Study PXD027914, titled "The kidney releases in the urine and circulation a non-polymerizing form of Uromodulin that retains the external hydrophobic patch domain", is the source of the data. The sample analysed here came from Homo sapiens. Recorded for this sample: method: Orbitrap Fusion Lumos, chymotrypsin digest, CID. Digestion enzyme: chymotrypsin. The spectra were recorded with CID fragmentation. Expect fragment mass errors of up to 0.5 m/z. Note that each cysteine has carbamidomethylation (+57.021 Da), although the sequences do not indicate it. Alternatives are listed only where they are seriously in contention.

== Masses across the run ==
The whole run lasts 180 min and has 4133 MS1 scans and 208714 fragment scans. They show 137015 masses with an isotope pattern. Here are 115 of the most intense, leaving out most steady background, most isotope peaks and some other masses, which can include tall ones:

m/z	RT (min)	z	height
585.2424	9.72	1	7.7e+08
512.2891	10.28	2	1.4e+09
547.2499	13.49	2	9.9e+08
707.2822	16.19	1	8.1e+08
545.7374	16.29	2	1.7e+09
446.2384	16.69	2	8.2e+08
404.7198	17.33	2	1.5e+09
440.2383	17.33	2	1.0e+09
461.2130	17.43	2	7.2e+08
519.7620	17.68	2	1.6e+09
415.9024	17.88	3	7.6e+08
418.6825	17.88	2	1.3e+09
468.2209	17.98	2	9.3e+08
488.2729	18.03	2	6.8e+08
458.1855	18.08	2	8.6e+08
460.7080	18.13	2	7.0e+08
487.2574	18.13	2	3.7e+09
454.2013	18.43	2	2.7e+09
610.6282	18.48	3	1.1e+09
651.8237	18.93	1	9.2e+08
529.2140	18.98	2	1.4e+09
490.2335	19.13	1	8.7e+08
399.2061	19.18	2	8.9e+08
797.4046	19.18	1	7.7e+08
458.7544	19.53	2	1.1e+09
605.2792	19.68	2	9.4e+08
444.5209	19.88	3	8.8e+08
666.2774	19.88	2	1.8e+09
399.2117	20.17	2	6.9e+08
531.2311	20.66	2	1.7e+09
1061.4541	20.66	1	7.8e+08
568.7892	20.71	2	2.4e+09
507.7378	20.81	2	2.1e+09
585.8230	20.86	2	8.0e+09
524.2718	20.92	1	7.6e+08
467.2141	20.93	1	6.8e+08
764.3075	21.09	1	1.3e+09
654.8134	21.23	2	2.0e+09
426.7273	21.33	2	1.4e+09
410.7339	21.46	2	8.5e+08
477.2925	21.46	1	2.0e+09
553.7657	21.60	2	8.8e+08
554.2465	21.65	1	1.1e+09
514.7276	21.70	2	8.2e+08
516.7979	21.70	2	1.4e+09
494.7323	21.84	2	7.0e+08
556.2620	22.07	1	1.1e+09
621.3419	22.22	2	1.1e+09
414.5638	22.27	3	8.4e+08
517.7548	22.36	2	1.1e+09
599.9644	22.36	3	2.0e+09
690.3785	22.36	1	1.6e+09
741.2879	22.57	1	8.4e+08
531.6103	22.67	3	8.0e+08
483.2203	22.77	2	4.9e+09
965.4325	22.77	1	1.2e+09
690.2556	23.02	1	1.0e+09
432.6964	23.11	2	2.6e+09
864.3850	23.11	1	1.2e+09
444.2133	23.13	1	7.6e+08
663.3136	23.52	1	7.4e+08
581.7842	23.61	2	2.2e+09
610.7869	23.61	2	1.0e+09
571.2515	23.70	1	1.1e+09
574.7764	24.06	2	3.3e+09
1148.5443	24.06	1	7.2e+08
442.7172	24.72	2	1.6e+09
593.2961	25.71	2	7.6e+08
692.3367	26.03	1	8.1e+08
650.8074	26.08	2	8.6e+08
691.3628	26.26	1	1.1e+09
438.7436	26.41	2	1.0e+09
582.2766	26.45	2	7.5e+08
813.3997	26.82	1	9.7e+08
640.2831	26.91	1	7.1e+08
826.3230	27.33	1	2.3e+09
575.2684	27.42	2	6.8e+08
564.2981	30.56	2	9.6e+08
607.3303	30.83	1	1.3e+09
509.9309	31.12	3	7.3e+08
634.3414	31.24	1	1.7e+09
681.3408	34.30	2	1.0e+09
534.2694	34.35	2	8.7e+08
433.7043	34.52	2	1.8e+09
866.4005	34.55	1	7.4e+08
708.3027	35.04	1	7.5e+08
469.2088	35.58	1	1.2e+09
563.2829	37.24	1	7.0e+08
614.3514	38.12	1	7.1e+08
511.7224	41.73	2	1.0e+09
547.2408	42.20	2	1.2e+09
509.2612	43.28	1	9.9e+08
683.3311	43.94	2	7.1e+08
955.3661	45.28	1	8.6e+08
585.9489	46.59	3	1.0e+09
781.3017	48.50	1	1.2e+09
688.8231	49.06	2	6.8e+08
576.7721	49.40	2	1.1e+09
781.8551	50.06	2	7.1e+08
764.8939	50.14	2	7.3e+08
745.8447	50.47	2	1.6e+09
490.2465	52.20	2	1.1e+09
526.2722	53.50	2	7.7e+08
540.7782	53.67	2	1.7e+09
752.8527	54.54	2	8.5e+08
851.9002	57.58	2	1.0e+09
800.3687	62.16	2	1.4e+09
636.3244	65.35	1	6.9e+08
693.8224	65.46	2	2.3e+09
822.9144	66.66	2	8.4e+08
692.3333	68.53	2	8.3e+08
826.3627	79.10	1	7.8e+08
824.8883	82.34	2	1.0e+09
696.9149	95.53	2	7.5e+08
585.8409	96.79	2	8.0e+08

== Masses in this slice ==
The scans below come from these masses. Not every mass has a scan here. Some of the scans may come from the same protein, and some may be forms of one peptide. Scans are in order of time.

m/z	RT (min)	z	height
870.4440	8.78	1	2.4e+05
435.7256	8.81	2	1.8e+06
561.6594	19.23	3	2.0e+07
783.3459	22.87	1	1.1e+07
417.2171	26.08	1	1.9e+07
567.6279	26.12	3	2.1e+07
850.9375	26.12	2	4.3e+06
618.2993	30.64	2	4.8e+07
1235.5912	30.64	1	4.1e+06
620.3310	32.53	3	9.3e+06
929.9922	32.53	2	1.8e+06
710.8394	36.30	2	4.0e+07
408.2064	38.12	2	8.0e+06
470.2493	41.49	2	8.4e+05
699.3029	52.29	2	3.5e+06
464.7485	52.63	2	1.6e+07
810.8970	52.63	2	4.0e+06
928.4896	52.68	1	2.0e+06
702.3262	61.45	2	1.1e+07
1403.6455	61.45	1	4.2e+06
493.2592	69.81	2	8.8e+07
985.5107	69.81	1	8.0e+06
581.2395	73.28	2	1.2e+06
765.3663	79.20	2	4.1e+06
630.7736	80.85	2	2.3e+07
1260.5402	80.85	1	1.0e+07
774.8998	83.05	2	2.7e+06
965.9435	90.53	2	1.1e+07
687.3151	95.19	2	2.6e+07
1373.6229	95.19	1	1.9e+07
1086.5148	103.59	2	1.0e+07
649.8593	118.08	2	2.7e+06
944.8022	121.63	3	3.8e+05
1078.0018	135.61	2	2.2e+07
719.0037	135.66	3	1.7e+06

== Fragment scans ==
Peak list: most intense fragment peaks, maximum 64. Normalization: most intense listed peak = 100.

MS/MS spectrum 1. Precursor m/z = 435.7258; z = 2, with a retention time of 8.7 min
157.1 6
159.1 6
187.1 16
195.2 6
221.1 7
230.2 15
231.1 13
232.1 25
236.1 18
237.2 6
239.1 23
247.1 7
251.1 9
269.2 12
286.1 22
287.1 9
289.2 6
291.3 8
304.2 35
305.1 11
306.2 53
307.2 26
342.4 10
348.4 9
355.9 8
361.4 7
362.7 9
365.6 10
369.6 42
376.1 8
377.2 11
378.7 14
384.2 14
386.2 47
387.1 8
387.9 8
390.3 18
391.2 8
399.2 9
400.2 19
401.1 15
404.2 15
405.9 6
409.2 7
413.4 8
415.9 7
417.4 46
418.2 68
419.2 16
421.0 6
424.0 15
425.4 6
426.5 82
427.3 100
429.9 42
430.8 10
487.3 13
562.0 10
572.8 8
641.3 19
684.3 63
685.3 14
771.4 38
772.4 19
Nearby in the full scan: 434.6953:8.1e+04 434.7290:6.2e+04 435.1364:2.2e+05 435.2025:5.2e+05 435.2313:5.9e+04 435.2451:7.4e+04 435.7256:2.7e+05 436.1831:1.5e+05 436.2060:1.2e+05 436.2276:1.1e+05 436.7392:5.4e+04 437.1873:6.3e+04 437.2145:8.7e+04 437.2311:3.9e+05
Match: VSGRSPGPN
Certainty: 0.99
Protein: Basement membrane-specific heparan sulfate proteoglycan core protein (HSPG2, P98160)
Fragment ions:
159.1 → a2
187.1 → b2
230.2 → y2
269.2 → y3-H2O
287.1 → y3
369.6 → b8++
384.2 → y4
386.2 → y8++
400.2 → b4
426.5 → precursor-H2O++
487.3 → b5
641.3 → b7
684.3 → y7
685.3 → y7 M+1
771.4 → y8
772.4 → y8 M+1

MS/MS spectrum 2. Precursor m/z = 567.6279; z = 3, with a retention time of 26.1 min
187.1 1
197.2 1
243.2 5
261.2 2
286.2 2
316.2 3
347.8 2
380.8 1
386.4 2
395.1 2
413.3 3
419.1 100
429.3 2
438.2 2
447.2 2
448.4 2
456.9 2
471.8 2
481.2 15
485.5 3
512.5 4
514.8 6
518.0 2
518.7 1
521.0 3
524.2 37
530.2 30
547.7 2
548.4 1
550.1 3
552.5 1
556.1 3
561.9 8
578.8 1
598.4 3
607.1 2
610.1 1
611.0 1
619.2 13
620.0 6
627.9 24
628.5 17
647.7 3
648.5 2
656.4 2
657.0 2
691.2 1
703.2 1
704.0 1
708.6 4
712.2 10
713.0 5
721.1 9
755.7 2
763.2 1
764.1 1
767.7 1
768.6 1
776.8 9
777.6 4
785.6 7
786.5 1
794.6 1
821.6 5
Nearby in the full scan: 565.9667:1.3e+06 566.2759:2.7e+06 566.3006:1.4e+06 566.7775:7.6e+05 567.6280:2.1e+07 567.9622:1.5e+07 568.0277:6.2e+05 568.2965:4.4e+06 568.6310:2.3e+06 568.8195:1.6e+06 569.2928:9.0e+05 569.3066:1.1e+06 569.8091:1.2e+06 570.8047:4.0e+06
Match: REGRRGSIQVDGEEL
Certainty: 0.99
Protein: Basement membrane-specific heparan sulfate proteoglycan core protein (HSPG2, P98160)
Fragment ions:
243.2 → y2-H2O
419.1 → b11+++
481.2 → b4-H2O or b13+++
521.0 → b9++
524.2 → b14+++
627.9 → b11++
708.6 → y13++
721.1 → b13++
776.8 → b14-H2O++ or b14-NH3++
785.6 → b14++

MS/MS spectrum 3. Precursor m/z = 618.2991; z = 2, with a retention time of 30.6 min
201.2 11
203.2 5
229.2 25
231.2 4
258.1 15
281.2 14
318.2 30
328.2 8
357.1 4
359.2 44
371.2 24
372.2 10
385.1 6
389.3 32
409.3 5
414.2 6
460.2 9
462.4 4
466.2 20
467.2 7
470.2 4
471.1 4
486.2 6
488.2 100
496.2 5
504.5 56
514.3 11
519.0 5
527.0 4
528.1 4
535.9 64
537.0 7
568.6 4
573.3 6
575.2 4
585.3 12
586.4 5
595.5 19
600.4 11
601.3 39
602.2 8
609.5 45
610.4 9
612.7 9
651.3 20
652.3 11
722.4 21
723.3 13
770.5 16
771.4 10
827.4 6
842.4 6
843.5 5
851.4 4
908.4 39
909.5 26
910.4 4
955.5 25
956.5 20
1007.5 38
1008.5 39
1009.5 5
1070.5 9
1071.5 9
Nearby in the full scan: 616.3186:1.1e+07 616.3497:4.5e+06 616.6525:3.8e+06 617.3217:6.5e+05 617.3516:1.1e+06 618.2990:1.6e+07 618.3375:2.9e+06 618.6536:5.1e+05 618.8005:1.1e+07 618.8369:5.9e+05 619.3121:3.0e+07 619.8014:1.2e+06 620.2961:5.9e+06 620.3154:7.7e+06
Match: VEVGEAGQGKDF
Certainty: 0.99
Protein: Basement membrane-specific heparan sulfate proteoglycan core protein (HSPG2, P98160)
Fragment ions:
201.2 → a2
229.2 → b2
281.2 → y2
328.2 → b3
357.1 → a4
385.1 → b4
409.3 → y3
466.2 → y4
467.2 → y4 M+1
486.2 → a5
496.2 → b5-H2O
504.5 → y10++
514.3 → b5
535.9 → b11++
585.3 → b6
586.4 → b6 M+1
609.5 → precursor-H2O++
651.3 → y6
652.3 → y6 M+1
722.4 → y7
770.5 → b8
771.4 → b8 M+1
827.4 → b9
851.4 → y8
908.4 → y9
909.5 → y9 M+1
955.5 → b10
1007.5 → y10
1070.5 → b11

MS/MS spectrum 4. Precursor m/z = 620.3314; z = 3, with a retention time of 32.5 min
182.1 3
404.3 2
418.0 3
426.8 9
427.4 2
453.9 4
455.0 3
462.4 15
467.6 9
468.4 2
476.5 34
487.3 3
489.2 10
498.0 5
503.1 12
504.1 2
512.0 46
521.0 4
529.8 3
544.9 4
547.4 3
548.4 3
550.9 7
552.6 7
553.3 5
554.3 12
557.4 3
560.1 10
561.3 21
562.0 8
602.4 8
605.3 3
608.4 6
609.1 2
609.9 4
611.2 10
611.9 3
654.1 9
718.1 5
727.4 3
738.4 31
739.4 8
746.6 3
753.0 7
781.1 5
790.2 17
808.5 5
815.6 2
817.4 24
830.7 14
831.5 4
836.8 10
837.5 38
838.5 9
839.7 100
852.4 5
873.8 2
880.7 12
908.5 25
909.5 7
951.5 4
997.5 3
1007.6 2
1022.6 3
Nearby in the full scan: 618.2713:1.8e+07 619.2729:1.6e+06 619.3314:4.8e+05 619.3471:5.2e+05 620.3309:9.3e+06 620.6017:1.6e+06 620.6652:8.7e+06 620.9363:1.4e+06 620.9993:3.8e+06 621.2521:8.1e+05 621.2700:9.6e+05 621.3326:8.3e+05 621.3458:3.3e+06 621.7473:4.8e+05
Match: VSGRSPGPNVAVNAKGSVY
Certainty: 0.99
Protein: Basement membrane-specific heparan sulfate proteoglycan core protein (HSPG2, P98160)
Fragment ions:
182.1 → y1
426.8 → b9++
476.5 → b10++
487.3 → b5
512.0 → b11++
553.3 → y5
560.1 → b18+++
561.3 → y11++ or b12++
654.1 → b14++
718.1 → b15++
738.4 → y7 or b8
746.6 → b16++
790.2 → b17++
808.5 → y16++
830.7 → b18-H2O++
836.8 → y17++
837.5 → y8
838.5 → y8 M+1
839.7 → b18++
852.4 → b9
880.7 → y18++
908.5 → y9
909.5 → y9 M+1
951.5 → b10
1007.6 → y10
1022.6 → b11

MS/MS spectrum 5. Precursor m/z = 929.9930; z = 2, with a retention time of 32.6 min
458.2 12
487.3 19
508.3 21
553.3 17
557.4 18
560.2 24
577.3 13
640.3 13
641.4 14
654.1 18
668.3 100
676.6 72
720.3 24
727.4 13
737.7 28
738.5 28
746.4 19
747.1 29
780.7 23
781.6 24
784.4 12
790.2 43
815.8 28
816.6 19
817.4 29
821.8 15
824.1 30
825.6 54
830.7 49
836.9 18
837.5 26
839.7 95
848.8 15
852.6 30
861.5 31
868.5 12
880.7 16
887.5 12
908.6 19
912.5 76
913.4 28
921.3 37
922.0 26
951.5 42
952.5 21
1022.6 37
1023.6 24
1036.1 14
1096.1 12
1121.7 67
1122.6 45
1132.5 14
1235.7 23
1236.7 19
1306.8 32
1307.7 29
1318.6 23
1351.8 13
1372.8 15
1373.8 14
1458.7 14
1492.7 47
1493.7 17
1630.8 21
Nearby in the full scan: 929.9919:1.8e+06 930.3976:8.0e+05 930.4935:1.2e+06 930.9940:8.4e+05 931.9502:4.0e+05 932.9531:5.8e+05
The same neutral mass as scan 4, in a different charge state and at about the same time. The peaks in common include that scan's b14++, b16++, b17++, b18++, y5, y8, y9 and y18++.
Match: VSGRSPGPNVAVNAKGSVY
Certainty: 0.99
Protein: Basement membrane-specific heparan sulfate proteoglycan core protein (HSPG2, P98160)
Fragment ions:
487.3 → b5
553.3 → y5
641.4 → b7
654.1 → b14++
738.5 → y7 or b8
746.4 → b16++
790.2 → b17++
837.5 → y8
839.7 → b18++
852.6 → b9
880.7 → y18++
908.6 → y9
921.3 → precursor-H2O++
951.5 → b10
952.5 → b10 M+1
1022.6 → b11
1023.6 → b11 M+1
1121.7 → y11
1122.6 → y11 M+1
1235.7 → b13
1236.7 → b13 M+1
1306.8 → b14
1307.7 → b14 M+1
1372.8 → y14
1373.8 → y14 M+1

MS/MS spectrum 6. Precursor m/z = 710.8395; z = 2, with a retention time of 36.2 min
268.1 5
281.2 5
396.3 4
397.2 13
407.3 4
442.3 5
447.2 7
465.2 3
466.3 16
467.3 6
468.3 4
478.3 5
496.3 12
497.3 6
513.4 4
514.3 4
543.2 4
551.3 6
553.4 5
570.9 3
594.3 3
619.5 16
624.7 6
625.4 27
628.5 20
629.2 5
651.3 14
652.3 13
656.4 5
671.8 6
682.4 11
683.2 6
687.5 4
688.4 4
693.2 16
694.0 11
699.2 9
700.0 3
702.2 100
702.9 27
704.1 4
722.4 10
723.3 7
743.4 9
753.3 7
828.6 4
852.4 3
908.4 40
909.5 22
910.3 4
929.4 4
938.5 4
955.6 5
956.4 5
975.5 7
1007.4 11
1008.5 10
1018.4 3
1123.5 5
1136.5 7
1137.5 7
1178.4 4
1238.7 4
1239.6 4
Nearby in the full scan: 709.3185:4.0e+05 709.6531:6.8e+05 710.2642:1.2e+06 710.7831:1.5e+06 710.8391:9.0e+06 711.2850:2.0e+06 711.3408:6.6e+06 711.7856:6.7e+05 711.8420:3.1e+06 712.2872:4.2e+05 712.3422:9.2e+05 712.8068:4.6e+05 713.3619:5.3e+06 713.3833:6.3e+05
Relative to scan 3, this peptide measures about 185.08 Da heavier. Recurring here: that scan's y2, y4, y6, y7, y9 and y10. Moved by the same mass, divided by the ion's charge: that scan's b3 to 513.4 (b5 here), b5 to 699.2 (b7 here), b8 to 955.6 (b10 here), b11++ to 628.5 (b13++ here), y3 to 594.3 (y5 here).
Match: QGVEVGEAGQGKDF
Certainty: 0.99
Protein: Basement membrane-specific heparan sulfate proteoglycan core protein (HSPG2, P98160)
Fragment ions:
268.1 → b3-NH3
281.2 → y2
396.3 → b4-H2O
397.2 → b4-NH3
466.3 → y4
467.3 → y4 M+1
496.3 → b5-NH3
513.4 → b5
553.4 → b6-NH3
594.3 → y5
628.5 → b13++
651.3 → y6
682.4 → b7-NH3
683.2 → b7-NH3 M+1
699.2 → b7
700.0 → b7 M+1
702.2 → precursor-H2O++
722.4 → y7
753.3 → b8-NH3
908.4 → y9
909.5 → y9 M+1
938.5 → b10-NH3
955.6 → b10
1007.4 → y10
1123.5 → b12-NH3
1136.5 → y11
1238.7 → b13-NH3
1239.6 → b13-NH3 M+1

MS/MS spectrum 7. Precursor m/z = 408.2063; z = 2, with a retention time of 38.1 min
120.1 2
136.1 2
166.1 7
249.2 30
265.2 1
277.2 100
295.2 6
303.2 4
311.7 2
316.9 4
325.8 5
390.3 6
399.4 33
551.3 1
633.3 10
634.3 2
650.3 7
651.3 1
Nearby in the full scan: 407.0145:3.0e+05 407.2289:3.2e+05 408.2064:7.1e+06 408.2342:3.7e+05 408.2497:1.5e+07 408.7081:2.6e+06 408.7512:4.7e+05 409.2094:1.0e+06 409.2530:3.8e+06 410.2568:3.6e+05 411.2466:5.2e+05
Match: QDGHLVF
Certainty: 0.55
Protein: Basement membrane-specific heparan sulfate proteoglycan core protein (HSPG2, P98160), if the peptide is right
Fragment ions:
120.1 → immonium F
166.1 → y1
249.2 → y4-H2O++
265.2 → y2
325.8 → b6++
399.4 → precursor-H2O++
551.3 → b5
633.3 → b6-NH3
634.3 → b6-NH3 M+1
650.3 → b6
651.3 → b6 M+1

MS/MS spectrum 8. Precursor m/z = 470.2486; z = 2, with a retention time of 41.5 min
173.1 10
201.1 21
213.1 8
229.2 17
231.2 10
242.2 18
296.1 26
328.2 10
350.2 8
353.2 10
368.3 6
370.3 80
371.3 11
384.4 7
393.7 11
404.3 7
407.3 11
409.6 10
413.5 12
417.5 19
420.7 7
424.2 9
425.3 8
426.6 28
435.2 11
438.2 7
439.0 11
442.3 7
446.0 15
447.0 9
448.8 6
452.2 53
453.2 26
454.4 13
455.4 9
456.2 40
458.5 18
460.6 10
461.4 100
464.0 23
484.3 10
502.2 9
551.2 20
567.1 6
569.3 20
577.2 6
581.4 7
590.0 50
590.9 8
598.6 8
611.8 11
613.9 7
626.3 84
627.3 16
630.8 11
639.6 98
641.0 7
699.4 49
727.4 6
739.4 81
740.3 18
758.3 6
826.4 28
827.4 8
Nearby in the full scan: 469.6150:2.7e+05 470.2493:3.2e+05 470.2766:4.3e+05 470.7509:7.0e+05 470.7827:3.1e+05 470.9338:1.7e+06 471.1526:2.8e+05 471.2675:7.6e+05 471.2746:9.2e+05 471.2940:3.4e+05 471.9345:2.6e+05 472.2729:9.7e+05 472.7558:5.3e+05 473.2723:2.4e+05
Match: ISLGLQDGH
Certainty: 0.99
Protein: Basement membrane-specific heparan sulfate proteoglycan core protein (HSPG2, P98160)
Fragment ions:
173.1 → a2
201.1 → b2
213.1 → y2
296.1 → b3-H2O
328.2 → y3
353.2 → b4-H2O
370.3 → y7++
438.2 → y4-H2O
456.2 → y4
461.4 → precursor-H2O++
484.3 → b5
569.3 → y5
626.3 → y6
627.3 → y6 M+1
727.4 → b7
739.4 → y7
740.3 → y7 M+1
826.4 → y8
827.4 → y8 M+1

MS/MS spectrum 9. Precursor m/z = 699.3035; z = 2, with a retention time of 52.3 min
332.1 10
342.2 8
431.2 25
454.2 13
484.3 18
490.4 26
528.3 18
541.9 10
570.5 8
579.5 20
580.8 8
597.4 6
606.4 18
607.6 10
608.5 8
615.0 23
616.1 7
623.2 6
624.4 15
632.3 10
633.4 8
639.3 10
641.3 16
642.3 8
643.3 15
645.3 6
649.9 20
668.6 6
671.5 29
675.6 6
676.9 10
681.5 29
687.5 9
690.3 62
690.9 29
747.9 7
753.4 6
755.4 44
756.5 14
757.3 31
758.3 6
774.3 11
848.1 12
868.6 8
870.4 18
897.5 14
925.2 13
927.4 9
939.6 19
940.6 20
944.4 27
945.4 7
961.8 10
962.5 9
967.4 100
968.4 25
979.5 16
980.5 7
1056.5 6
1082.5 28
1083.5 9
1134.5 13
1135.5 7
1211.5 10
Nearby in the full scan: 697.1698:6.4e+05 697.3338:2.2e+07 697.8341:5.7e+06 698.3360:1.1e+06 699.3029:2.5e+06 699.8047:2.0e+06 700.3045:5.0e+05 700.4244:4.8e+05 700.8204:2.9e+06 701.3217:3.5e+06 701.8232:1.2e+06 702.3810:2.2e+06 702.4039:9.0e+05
Match: VSEDPINDGEWH
Certainty: 0.99
Protein: Basement membrane-specific heparan sulfate proteoglycan core protein (HSPG2, P98160)
Fragment ions:
342.2 → y2
431.2 → b4
484.3 → y8++
528.3 → y4 or b5
541.9 → y9++
597.4 → y10-H2O++
606.4 → y10++
623.2 → b6-H2O
641.3 → b6
642.3 → b6 M+1
643.3 → y5
649.9 → y11++
690.3 → precursor-H2O++
755.4 → b7
756.5 → b7 M+1
757.3 → y6
758.3 → y6 M+1
870.4 → y7 or b8
927.4 → b9
967.4 → y8
968.4 → y8 M+1
1056.5 → b10
1082.5 → y9
1083.5 → y9 M+1
1211.5 → y10

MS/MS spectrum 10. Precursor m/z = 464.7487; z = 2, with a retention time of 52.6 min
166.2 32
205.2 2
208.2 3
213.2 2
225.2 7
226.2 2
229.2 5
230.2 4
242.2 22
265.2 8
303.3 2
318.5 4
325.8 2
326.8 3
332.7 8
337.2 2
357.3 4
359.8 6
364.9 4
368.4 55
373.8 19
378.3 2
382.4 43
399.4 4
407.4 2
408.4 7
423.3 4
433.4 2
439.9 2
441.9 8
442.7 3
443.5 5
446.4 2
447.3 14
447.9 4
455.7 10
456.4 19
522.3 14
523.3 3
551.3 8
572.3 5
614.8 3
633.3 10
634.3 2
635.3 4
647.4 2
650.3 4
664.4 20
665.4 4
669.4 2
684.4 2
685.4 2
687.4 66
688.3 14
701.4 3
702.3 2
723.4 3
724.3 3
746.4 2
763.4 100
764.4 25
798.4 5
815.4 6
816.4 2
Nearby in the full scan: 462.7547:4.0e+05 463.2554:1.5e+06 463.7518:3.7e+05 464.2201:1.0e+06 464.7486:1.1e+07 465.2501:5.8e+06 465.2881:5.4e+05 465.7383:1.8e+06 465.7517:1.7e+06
Match: LQDGHLVF
Certainty: 0.99
Protein: Basement membrane-specific heparan sulfate proteoglycan core protein (HSPG2, P98160)
Fragment ions:
166.2 → y1
225.2 → b2-NH3
242.2 → b2
265.2 → y2
332.7 → b6++
357.3 → b3
378.3 → y3
382.4 → b7++
455.7 → precursor-H2O++
551.3 → b5
572.3 → y5
647.4 → b6-NH3
664.4 → b6
665.4 → b6 M+1
669.4 → y6-H2O
687.4 → y6
688.3 → y6 M+1
746.4 → b7-NH3
763.4 → b7
764.4 → b7 M+1
798.4 → y7-NH3
815.4 → y7
816.4 → y7 M+1

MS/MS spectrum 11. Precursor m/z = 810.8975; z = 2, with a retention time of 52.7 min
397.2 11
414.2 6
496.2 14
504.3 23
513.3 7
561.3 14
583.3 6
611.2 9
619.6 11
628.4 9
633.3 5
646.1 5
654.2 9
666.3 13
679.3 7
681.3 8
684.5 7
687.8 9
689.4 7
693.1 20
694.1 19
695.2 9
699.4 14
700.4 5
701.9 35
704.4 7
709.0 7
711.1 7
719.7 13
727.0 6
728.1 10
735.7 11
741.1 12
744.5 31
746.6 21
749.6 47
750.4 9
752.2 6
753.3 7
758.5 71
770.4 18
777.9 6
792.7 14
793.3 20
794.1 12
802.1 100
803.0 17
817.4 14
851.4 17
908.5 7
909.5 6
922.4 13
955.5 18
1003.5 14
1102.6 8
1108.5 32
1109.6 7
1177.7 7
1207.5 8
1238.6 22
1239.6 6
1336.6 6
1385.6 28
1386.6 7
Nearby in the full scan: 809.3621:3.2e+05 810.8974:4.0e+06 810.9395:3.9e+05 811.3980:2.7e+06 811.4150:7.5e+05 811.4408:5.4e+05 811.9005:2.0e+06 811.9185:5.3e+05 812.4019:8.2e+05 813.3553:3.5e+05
Compared with scan 6, the neutral mass is about 200.12 Da heavier. Recurring here: scan 6's b5, b7, b10 and b13++. Shifted by that mass: that scan's y4 to 666.3 (y6 here), y6 to 851.4 (y8 here), y7 to 922.4 (y9 here), y9 to 1108.5 (y11 here), y10 to 1207.5 (y12 here).
Match: QGVEVGEAGQGKDFIS
Certainty: 0.99
Protein: Basement membrane-specific heparan sulfate proteoglycan core protein (HSPG2, P98160)
Fragment ions:
397.2 → b4-NH3
414.2 → b4
496.2 → b5-NH3
513.3 → b5
628.4 → b13++
666.3 → y6
681.3 → b7-H2O
699.4 → b7
700.4 → b7 M+1
701.9 → b14++
752.2 → b8-H2O
753.3 → b8-NH3
758.5 → b15++
770.4 → b8
802.1 → precursor-H2O++
851.4 → y8
922.4 → y9
955.5 → b10
1108.5 → y11
1109.6 → y11 M+1
1207.5 → y12
1238.6 → b13-NH3
1239.6 → b13-NH3 M+1
1336.6 → y13
1385.6 → b14-NH3
1386.6 → b14-NH3 M+1

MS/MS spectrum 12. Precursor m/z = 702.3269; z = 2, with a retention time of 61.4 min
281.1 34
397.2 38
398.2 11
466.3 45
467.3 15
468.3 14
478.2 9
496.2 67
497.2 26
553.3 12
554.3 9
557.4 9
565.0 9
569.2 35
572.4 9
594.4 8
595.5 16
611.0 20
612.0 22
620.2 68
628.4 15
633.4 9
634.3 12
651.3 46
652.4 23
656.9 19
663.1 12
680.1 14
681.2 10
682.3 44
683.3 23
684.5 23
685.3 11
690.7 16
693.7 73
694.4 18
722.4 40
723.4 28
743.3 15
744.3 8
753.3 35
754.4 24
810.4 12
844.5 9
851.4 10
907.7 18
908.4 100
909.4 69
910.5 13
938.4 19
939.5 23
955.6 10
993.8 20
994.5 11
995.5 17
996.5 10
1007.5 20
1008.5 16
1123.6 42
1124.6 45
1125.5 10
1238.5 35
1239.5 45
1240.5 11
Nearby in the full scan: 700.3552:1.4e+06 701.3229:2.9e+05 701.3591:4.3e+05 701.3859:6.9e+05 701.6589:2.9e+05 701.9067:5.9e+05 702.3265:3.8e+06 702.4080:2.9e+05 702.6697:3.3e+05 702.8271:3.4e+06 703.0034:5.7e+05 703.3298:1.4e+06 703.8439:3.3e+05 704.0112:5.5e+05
Compared with scan 6, the neutral mass is about 17.03 Da lighter. Recurring here: scan 6's y2, y4, y5, y6, y7, y9 and y10. Moved by the same mass: that scan's b5 to 496.2, b7 to 682.3, b10 to 938.4.
Match: (-17.03)-QGVEVGEAGQGKDF
Certainty: 0.99
Protein: Basement membrane-specific heparan sulfate proteoglycan core protein (HSPG2, P98160)
Fragment ions:
281.1 → y2
397.2 → b4
398.2 → b4 M+1
466.3 → y4
467.3 → y4 M+1
478.2 → b5-H2O
496.2 → b5
497.2 → b5 M+1
553.3 → b6
569.2 → y11++
594.4 → y5
634.3 → y6-NH3
651.3 → y6
652.4 → y6 M+1
682.3 → b7
683.3 → b7 M+1
693.7 → precursor-H2O++
722.4 → y7
753.3 → b8
810.4 → b9
851.4 → y8
908.4 → y9
909.4 → y9 M+1
938.4 → b10
995.5 → b11
996.5 → b11 M+1
1007.5 → y10
1008.5 → y10 M+1
1123.6 → b12
1238.5 → b13

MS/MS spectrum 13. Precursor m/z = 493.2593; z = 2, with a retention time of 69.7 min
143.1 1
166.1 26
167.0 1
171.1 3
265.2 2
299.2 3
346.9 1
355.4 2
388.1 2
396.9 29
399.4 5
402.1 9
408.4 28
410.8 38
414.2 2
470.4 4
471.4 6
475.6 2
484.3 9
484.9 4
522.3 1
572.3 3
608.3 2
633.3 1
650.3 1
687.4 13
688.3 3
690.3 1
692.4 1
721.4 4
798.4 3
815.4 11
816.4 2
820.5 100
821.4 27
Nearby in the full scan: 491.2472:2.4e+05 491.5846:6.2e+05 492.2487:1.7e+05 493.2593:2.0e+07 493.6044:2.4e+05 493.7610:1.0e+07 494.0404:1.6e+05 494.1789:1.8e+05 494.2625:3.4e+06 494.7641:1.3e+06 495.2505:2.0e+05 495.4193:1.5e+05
Relative to scan 10, this peptide measures about 57.02 Da heavier. The peaks in common include that scan's y1, y2, y5, y6 and y7. Moved by the same mass: scan 10's b2 to 299.2 (b3 here), b3 to 414.2 (b4 here), b5 to 608.3 (b6 here), b6 to 721.4 (b7 here), b7 to 820.5 (b8 here).
Match: GLQDGHLVF
Certainty: 0.99
Protein: Basement membrane-specific heparan sulfate proteoglycan core protein (HSPG2, P98160)
Fragment ions:
143.1 → a2
166.1 → y1
171.1 → b2
265.2 → y2
299.2 → b3
408.4 → y7++
410.8 → b8++
414.2 → b4
471.4 → b5
484.3 → precursor-H2O++
572.3 → y5
608.3 → b6
687.4 → y6
688.3 → y6 M+1
721.4 → b7
798.4 → y7-NH3
815.4 → y7
816.4 → y7 M+1
820.5 → b8
821.4 → b8 M+1

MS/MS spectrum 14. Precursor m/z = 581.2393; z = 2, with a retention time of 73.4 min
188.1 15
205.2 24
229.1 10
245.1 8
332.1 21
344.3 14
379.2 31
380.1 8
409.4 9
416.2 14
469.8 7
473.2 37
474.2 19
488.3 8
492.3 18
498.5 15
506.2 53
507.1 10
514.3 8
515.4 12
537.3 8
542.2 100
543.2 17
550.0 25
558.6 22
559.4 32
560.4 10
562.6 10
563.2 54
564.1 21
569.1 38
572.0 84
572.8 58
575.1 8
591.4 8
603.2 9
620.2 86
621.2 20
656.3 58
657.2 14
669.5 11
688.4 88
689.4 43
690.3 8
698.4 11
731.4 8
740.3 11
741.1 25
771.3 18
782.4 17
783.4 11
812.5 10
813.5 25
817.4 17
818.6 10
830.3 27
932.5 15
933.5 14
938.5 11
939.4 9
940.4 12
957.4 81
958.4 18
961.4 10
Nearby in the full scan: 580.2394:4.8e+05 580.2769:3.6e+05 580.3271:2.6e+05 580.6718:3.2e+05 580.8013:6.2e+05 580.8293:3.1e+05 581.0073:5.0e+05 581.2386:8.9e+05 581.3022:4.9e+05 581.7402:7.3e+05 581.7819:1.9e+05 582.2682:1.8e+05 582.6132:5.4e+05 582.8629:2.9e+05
Match: SEDPINDGEW
Certainty: 0.99
Protein: Basement membrane-specific heparan sulfate proteoglycan core protein (HSPG2, P98160)
Fragment ions:
205.2 → y1
332.1 → b3
506.2 → y4
507.1 → y4 M+1
514.3 → a5
542.2 → b5
543.2 → b5 M+1
572.0 → precursor-H2O++
603.2 → y5-NH3
620.2 → y5
621.2 → y5 M+1
656.3 → b6
657.2 → b6 M+1
771.3 → b7
830.3 → y7
940.4 → b9-NH3
957.4 → b9
958.4 → b9 M+1

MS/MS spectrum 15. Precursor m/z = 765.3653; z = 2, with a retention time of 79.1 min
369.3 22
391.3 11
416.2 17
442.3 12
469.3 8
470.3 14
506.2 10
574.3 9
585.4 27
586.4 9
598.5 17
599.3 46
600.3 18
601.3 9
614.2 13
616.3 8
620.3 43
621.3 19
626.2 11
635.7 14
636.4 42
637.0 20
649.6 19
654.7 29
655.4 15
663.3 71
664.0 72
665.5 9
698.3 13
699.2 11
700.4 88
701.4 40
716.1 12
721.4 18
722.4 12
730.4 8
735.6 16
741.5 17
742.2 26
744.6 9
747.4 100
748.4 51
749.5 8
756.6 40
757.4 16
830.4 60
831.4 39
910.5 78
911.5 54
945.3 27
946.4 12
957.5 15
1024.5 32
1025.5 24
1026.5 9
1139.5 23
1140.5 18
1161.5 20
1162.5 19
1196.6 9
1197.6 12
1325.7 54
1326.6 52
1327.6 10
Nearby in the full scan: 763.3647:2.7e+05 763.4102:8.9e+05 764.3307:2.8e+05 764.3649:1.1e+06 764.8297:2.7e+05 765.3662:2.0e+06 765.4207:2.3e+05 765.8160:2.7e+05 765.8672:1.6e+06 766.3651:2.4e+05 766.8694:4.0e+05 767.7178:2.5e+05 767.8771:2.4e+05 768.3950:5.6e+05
Compared with scan 14, the neutral mass is about 368.25 Da heavier. The peaks in common include that scan's y4, y5 and y7. Moved by the same mass: scan 14's b3 to 700.4 (b6 here), b5 to 910.5 (b8 here), b6 to 1024.5 (b9 here), b7 to 1139.5 (b10 here), b9 to 1325.7 (b12 here).
Match: RLVSEDPINDGEW
Certainty: 0.99
Protein: Basement membrane-specific heparan sulfate proteoglycan core protein (HSPG2, P98160)
Fragment ions:
369.3 → b3
391.3 → y3
506.2 → y4
585.4 → b5
586.4 → b5 M+1
620.3 → y5
621.3 → y5 M+1
663.3 → b12++
700.4 → b6
701.4 → b6 M+1
756.6 → precursor-H2O++
830.4 → y7
831.4 → y7 M+1
910.5 → b8
911.5 → b8 M+1
945.3 → y8
946.4 → y8 M+1
1024.5 → b9
1025.5 → b9 M+1
1139.5 → b10
1140.5 → b10 M+1
1161.5 → y10
1196.6 → b11
1325.7 → b12
1326.6 → b12 M+1

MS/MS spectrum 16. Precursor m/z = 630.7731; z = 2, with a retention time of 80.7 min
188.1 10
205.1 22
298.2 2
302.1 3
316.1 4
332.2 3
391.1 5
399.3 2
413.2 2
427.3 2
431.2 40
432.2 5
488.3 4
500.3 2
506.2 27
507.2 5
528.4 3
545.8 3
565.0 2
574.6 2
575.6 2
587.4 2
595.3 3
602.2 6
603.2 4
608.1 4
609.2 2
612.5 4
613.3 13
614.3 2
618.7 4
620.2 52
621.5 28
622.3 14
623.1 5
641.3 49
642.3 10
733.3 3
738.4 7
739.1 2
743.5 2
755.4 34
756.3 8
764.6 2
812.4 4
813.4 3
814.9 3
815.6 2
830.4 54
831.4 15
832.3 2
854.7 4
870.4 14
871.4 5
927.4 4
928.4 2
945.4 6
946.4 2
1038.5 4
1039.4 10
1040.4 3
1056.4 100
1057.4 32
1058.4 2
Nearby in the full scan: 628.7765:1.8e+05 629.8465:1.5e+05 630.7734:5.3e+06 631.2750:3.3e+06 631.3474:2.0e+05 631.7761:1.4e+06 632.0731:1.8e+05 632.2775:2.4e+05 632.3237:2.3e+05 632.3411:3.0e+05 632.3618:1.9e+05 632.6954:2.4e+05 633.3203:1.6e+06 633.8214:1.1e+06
Relative to scan 14, this peptide measures about 99.07 Da heavier. Recurring here: that scan's y1, y4, y5 and y7. Moved by the same mass: that scan's b3 to 431.2 (b4 here), b5 to 641.3 (b6 here), b6 to 755.4 (b7 here), b7 to 870.4 (b8 here), b9 to 1056.4 (b10 here).
Match: VSEDPINDGEW
Certainty: 0.99
Protein: Basement membrane-specific heparan sulfate proteoglycan core protein (HSPG2, P98160)
Fragment ions:
188.1 → y1-NH3
205.1 → y1
298.2 → b3-H2O
391.1 → y3
413.2 → b4-H2O
431.2 → b4
432.2 → b4 M+1
488.3 → y4-H2O
506.2 → y4
507.2 → y4 M+1
528.4 → b5
602.2 → y5-H2O
613.3 → a6
620.2 → y5
621.5 → precursor-H2O++
641.3 → b6
642.3 → b6 M+1
733.3 → y6
738.4 → b7-NH3
755.4 → b7
756.3 → b7 M+1
812.4 → y7-H2O
830.4 → y7
831.4 → y7 M+1
870.4 → b8
871.4 → b8 M+1
945.4 → y8
946.4 → y8 M+1
1038.5 → b10-H2O
1039.4 → b10-NH3
1040.4 → b10-NH3 M+1
1056.4 → b10
1057.4 → b10 M+1

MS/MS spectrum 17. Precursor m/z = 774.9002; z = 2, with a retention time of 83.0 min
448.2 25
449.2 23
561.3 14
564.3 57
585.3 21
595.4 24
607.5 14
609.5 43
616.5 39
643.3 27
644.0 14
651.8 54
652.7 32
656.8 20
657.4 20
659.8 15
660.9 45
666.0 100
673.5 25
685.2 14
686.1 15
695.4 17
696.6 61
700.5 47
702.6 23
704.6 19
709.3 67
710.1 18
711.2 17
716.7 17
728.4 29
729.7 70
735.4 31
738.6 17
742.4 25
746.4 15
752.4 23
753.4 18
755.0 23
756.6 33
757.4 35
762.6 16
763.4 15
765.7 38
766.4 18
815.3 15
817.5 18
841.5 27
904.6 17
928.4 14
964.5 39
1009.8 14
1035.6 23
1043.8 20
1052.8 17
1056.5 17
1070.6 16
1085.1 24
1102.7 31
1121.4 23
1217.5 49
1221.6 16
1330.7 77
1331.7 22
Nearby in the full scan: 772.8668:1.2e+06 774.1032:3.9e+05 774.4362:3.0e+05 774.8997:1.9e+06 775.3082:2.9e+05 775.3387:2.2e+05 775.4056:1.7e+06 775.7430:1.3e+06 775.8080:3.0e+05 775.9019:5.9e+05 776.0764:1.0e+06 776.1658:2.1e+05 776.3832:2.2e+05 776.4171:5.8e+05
Compared with scan 3, the neutral mass is about 313.20 Da heavier. The peaks in common include scan 3's b6 and b11. Moved by the same mass, divided by the ion's charge: that scan's y6 to 964.5 (y9 here), y7 to 1035.6 (y10 here), y9 to 1221.6 (y12 here), y10++ to 660.9 (y13++ here).
Match: VEVGEAGQGKDFISL
Certainty: 0.99
Protein: Basement membrane-specific heparan sulfate proteoglycan core protein (HSPG2, P98160)
Fragment ions:
585.3 → b6
609.5 → b12++
660.9 → y13++
666.0 → b13++
709.3 → b14++
752.4 → b8-H2O
765.7 → precursor-H2O++
964.5 → y9
1035.6 → y10
1070.6 → b11
1217.5 → b12
1221.6 → y12
1330.7 → b13
1331.7 → b13 M+1

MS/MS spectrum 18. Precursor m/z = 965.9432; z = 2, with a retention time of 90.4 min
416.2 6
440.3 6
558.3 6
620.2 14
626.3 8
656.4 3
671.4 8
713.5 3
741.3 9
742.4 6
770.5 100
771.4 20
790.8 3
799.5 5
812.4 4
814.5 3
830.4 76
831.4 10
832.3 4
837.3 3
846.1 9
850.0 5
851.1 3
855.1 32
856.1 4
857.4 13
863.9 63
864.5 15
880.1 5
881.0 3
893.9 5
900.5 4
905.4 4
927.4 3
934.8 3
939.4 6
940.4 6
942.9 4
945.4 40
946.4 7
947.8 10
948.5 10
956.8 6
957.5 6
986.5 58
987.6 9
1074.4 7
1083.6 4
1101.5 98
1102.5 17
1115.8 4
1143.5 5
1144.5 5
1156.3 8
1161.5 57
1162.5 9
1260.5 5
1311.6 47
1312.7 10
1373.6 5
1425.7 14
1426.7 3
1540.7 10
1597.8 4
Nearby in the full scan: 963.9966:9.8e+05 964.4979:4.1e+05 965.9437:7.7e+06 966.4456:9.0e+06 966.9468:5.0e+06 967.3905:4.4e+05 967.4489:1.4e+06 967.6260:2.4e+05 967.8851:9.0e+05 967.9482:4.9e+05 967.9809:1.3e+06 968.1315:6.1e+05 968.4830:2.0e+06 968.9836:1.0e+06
Against scan 15, this peptide measures about 401.16 Da heavier. Shared peaks include that scan's y5, y7, y8 and y10. Shifted by that mass: that scan's b3 to 770.5 (b8 here), b5 to 986.5 (b10 here), b6 to 1101.5 (b11 here), b8 to 1311.6 (b13 here), b9 to 1425.7 (b14 here).
Match: GSGEARLVSEDPINDGEW
Certainty: 0.99
Protein: Basement membrane-specific heparan sulfate proteoglycan core protein (HSPG2, P98160)
Fragment ions:
558.3 → b6
620.2 → y5
656.4 → b13++
671.4 → b7
770.5 → b8
771.4 → b8 M+1
812.4 → y7-H2O
830.4 → y7
831.4 → y7 M+1
855.1 → b17-H2O++
857.4 → b9
863.9 → b17++
893.9 → y16++
927.4 → y8-H2O
945.4 → y8
946.4 → y8 M+1
986.5 → b10
987.6 → b10 M+1
1074.4 → y9
1083.6 → b11-H2O
1101.5 → b11
1102.5 → b11 M+1
1143.5 → y10-H2O
1161.5 → y10
1162.5 → y10 M+1
1260.5 → y11
1311.6 → b13
1312.7 → b13 M+1
1373.6 → y12
1425.7 → b14
1426.7 → b14 M+1
1540.7 → b15
1597.8 → b16

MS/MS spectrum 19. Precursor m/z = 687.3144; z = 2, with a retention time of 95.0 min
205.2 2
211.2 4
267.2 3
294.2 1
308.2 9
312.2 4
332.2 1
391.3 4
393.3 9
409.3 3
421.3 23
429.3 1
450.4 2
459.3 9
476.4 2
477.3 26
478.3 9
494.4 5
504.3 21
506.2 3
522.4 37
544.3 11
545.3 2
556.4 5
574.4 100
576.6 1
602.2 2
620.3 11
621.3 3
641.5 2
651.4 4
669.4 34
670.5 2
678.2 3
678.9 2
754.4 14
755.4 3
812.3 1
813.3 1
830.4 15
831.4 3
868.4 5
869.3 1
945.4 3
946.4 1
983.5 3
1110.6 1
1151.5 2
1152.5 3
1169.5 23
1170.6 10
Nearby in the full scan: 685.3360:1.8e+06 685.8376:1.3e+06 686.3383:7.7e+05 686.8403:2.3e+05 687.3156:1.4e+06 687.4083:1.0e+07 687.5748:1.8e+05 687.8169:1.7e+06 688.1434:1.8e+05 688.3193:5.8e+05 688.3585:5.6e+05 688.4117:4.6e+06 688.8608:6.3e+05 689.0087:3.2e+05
Against scan 16, the neutral mass is about 113.08 Da heavier. Recurring here: that scan's y1, y3, y4, y5, y7 and y8. Moved by the same mass: that scan's b4 to 544.3 (b5 here), b6 to 754.4 (b7 here), b7 to 868.4 (b8 here), b8 to 983.5 (b9 here), b10 to 1169.5 (b11 here).
Match: LVSEDPINDGEW
Certainty: 0.99
Protein: Basement membrane-specific heparan sulfate proteoglycan core protein (HSPG2, P98160)
Fragment ions:
205.2 → y1
391.3 → y3
506.2 → y4
544.3 → b5
545.3 → b5 M+1
620.3 → y5
621.3 → y5 M+1
754.4 → b7
755.4 → b7 M+1
812.3 → y7-H2O
830.4 → y7
831.4 → y7 M+1
868.4 → b8
869.3 → b8 M+1
945.4 → y8
946.4 → y8 M+1
983.5 → b9
1151.5 → b11-H2O
1152.5 → b11-NH3
1169.5 → b11
1170.6 → b11 M+1

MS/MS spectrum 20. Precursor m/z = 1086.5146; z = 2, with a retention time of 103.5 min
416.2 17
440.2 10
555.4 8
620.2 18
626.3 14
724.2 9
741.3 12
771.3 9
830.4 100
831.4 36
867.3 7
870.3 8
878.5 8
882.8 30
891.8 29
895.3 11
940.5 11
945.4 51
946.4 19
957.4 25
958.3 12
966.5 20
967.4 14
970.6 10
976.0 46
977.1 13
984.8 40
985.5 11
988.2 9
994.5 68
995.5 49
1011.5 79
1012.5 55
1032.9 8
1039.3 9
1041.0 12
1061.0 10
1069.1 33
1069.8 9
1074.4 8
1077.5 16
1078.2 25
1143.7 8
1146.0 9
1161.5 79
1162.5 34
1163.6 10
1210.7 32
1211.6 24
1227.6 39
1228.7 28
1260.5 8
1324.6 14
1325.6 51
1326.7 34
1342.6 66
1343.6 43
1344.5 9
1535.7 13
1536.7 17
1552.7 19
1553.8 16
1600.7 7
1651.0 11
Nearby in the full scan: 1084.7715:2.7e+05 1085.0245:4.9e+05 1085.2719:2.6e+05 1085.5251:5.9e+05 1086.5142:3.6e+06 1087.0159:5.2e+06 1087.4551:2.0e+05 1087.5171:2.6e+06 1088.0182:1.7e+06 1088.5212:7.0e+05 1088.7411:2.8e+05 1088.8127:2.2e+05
Compared with scan 18, this peptide measures about 241.14 Da heavier. The peaks in common include scan 18's y5, y7, y8, y9, y10 and y11. Shifted by that mass: that scan's b8 to 1011.5 (b10 here), b10 to 1227.6 (b12 here), b11 to 1342.6 (b13 here), b13 to 1552.7 (b15 here).
Match: QLGSGEARLVSEDPINDGEW
Certainty: 0.90
Protein: Basement membrane-specific heparan sulfate proteoglycan core protein (HSPG2, P98160)
Fragment ions:
555.4 → b6-NH3
620.2 → y5
626.3 → b7-NH3
771.3 → a8
830.4 → y7
831.4 → y7 M+1
895.3 → b9-NH3
945.4 → y8
946.4 → y8 M+1
994.5 → b10-NH3
995.5 → b10-NH3 M+1
1011.5 → b10
1012.5 → b10 M+1
1074.4 → y9
1077.5 → precursor-H2O++
1161.5 → y10
1162.5 → y10 M+1
1227.6 → b12
1228.7 → b12 M+1
1260.5 → y11
1324.6 → b13-H2O
1325.6 → b13-NH3
1326.7 → b13-NH3 M+1
1342.6 → b13
1343.6 → b13 M+1
1535.7 → b15-NH3
1552.7 → b15
1553.8 → b15 M+1
1600.7 → y14

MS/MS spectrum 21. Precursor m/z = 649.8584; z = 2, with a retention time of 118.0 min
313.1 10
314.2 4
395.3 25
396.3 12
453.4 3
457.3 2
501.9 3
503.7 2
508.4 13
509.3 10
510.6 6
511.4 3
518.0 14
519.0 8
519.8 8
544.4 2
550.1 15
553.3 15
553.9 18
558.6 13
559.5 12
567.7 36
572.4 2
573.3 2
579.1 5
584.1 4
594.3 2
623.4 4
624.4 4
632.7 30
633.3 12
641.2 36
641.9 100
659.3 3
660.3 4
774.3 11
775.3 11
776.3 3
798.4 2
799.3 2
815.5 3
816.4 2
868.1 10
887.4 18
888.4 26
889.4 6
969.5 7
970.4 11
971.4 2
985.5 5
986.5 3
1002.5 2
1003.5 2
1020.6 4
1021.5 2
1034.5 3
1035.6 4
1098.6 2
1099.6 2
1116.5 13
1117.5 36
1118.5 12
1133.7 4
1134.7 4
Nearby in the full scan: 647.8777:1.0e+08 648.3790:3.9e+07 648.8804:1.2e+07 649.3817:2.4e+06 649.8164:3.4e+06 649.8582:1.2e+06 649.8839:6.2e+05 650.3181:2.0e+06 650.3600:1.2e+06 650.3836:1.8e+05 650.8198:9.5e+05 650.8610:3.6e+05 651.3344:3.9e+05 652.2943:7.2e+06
Compared with scan 13, the neutral mass is about 313.20 Da heavier. Shared peaks include that scan's y5 and y7. Moved by the same mass, divided by the ion's charge: scan 13's b7 to 1034.5 (b10 here), b8 to 1133.7 (b11 here), b8++ to 567.7 (b11++ here).
Match: ISLGLQDGHLVF
Certainty: 0.98
Protein: Basement membrane-specific heparan sulfate proteoglycan core protein (HSPG2, P98160)
Fragment ions:
518.0 → b10++
550.1 → y10++
567.7 → b11++
572.4 → y5
594.3 → b6-H2O
641.2 → precursor-H2O++
798.4 → y7-NH3
815.5 → y7
985.5 → y9
986.5 → y9 M+1
1034.5 → b10
1098.6 → y10
1116.5 → b11-NH3
1133.7 → b11

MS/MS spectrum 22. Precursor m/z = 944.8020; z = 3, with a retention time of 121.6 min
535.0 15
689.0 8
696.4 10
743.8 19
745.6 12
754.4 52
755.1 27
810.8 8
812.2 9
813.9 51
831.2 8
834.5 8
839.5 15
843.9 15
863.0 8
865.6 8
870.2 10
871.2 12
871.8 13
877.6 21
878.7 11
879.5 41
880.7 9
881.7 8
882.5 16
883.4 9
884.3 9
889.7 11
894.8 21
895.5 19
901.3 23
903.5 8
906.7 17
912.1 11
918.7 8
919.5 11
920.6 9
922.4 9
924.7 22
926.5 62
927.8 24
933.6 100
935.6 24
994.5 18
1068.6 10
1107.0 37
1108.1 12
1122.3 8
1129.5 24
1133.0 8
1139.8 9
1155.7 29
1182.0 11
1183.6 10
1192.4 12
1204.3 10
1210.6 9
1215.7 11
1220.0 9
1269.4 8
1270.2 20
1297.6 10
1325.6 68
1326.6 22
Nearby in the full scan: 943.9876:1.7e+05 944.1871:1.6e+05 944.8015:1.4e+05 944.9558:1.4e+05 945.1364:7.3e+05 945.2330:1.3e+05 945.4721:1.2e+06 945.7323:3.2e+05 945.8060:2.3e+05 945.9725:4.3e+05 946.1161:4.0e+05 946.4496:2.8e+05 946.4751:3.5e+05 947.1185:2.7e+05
Match: (-17.03)-QLGSGEARLVSEDPINDGEWHRVTAL
Certainty: 0.90
Protein: Basement membrane-specific heparan sulfate proteoglycan core protein (HSPG2, P98160)
Fragment ions:
535.0 → y9++
696.4 → y6
754.4 → y13++
812.2 → y14++
882.5 → y7
883.4 → y7 M+1
895.5 → b9
994.5 → b10
1068.6 → y9
1139.8 → y20++
1183.6 → y10
1204.3 → y21++
1210.6 → b12
1215.7 → b22++
1297.6 → y11
1325.6 → b13
1326.6 → b13 M+1

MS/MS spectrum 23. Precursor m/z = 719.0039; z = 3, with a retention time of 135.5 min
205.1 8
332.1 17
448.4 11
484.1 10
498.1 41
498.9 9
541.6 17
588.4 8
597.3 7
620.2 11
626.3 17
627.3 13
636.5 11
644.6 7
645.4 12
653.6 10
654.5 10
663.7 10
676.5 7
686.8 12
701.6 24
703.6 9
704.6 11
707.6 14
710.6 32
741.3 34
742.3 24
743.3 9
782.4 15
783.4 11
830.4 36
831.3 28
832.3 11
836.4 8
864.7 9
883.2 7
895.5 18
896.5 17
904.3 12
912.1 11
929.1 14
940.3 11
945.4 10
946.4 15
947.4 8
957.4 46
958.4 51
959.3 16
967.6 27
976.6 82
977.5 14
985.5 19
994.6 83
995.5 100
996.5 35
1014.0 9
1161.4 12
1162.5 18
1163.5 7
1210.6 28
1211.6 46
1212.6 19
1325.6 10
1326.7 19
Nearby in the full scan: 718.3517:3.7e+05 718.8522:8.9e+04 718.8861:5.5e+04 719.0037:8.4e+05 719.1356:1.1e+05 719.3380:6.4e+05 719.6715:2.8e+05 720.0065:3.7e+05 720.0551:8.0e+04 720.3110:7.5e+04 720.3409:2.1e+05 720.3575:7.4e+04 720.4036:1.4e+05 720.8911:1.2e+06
Against scan 20, this peptide measures about 17.02 Da lighter. Shared peaks include that scan's y5, y7, y8 and y10. Shifted by that mass: that scan's b10 to 994.6, b12 to 1210.6, b13 to 1325.6.
Match: (-17.03)-QLGSGEARLVSEDPINDGEW
Certainty: 0.99
Protein: Basement membrane-specific heparan sulfate proteoglycan core protein (HSPG2, P98160)
Fragment ions:
205.1 → y1
448.4 → b9++
498.1 → b10++
541.6 → b11++
620.2 → y5
626.3 → b7
663.7 → b13++
782.4 → b8
830.4 → y7
883.2 → b17++
895.5 → b9
945.4 → y8
994.6 → b10
1161.4 → y10
1210.6 → b12
1325.6 → b13

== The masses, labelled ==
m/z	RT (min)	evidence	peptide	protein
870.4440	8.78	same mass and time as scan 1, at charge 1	VSGRSPGPN	HSPG2
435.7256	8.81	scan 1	VSGRSPGPN	HSPG2
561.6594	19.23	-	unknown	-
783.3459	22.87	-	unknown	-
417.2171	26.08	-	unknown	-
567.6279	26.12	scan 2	REGRRGSIQVDGEEL	HSPG2
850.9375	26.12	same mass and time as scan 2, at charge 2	REGRRGSIQVDGEEL	HSPG2
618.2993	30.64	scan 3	VEVGEAGQGKDF	HSPG2
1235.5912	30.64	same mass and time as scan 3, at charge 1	VEVGEAGQGKDF	HSPG2
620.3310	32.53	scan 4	VSGRSPGPNVAVNAKGSVY	HSPG2
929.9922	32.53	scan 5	VSGRSPGPNVAVNAKGSVY	HSPG2
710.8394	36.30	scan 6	QGVEVGEAGQGKDF	HSPG2
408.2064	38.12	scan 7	QDGHLVF (uncertain)	HSPG2, if the peptide is right
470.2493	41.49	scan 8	ISLGLQDGH	HSPG2
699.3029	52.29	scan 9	VSEDPINDGEWH	HSPG2
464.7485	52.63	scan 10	LQDGHLVF	HSPG2
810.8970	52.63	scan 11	QGVEVGEAGQGKDFIS	HSPG2
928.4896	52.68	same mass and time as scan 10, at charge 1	LQDGHLVF	HSPG2
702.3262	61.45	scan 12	(-17.03)-QGVEVGEAGQGKDF	HSPG2
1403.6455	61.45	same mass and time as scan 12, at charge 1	(-17.03)-QGVEVGEAGQGKDF	HSPG2
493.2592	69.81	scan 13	GLQDGHLVF	HSPG2
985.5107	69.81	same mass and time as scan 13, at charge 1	GLQDGHLVF	HSPG2
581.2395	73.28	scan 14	SEDPINDGEW	HSPG2
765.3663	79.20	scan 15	RLVSEDPINDGEW	HSPG2
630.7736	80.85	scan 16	VSEDPINDGEW	HSPG2
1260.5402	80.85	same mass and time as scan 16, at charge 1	VSEDPINDGEW	HSPG2
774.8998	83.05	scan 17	VEVGEAGQGKDFISL	HSPG2
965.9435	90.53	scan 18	GSGEARLVSEDPINDGEW	HSPG2
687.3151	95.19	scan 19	LVSEDPINDGEW	HSPG2
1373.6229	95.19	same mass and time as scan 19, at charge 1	LVSEDPINDGEW	HSPG2
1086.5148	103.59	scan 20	QLGSGEARLVSEDPINDGEW	HSPG2
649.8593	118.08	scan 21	ISLGLQDGHLVF	HSPG2
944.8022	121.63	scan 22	(-17.03)-QLGSGEARLVSEDPINDGEWHRVTAL	HSPG2
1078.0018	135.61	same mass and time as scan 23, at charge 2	(-17.03)-QLGSGEARLVSEDPINDGEW	HSPG2
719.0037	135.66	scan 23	(-17.03)-QLGSGEARLVSEDPINDGEW	HSPG2

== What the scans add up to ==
- Scans 1, 2, 3, 4, 5, 6, 8, 9, 10, 11, 12, 13, 14, 15, 16, 17, 18, 19, 20, 21, 22 and 23: 19 peptides of Basement membrane-specific heparan sulfate proteoglycan core protein (HSPG2, P98160). These scans cover residues 4246-4271 and 4274-4333 of its 4391 residues. Scan 7 may belong here too.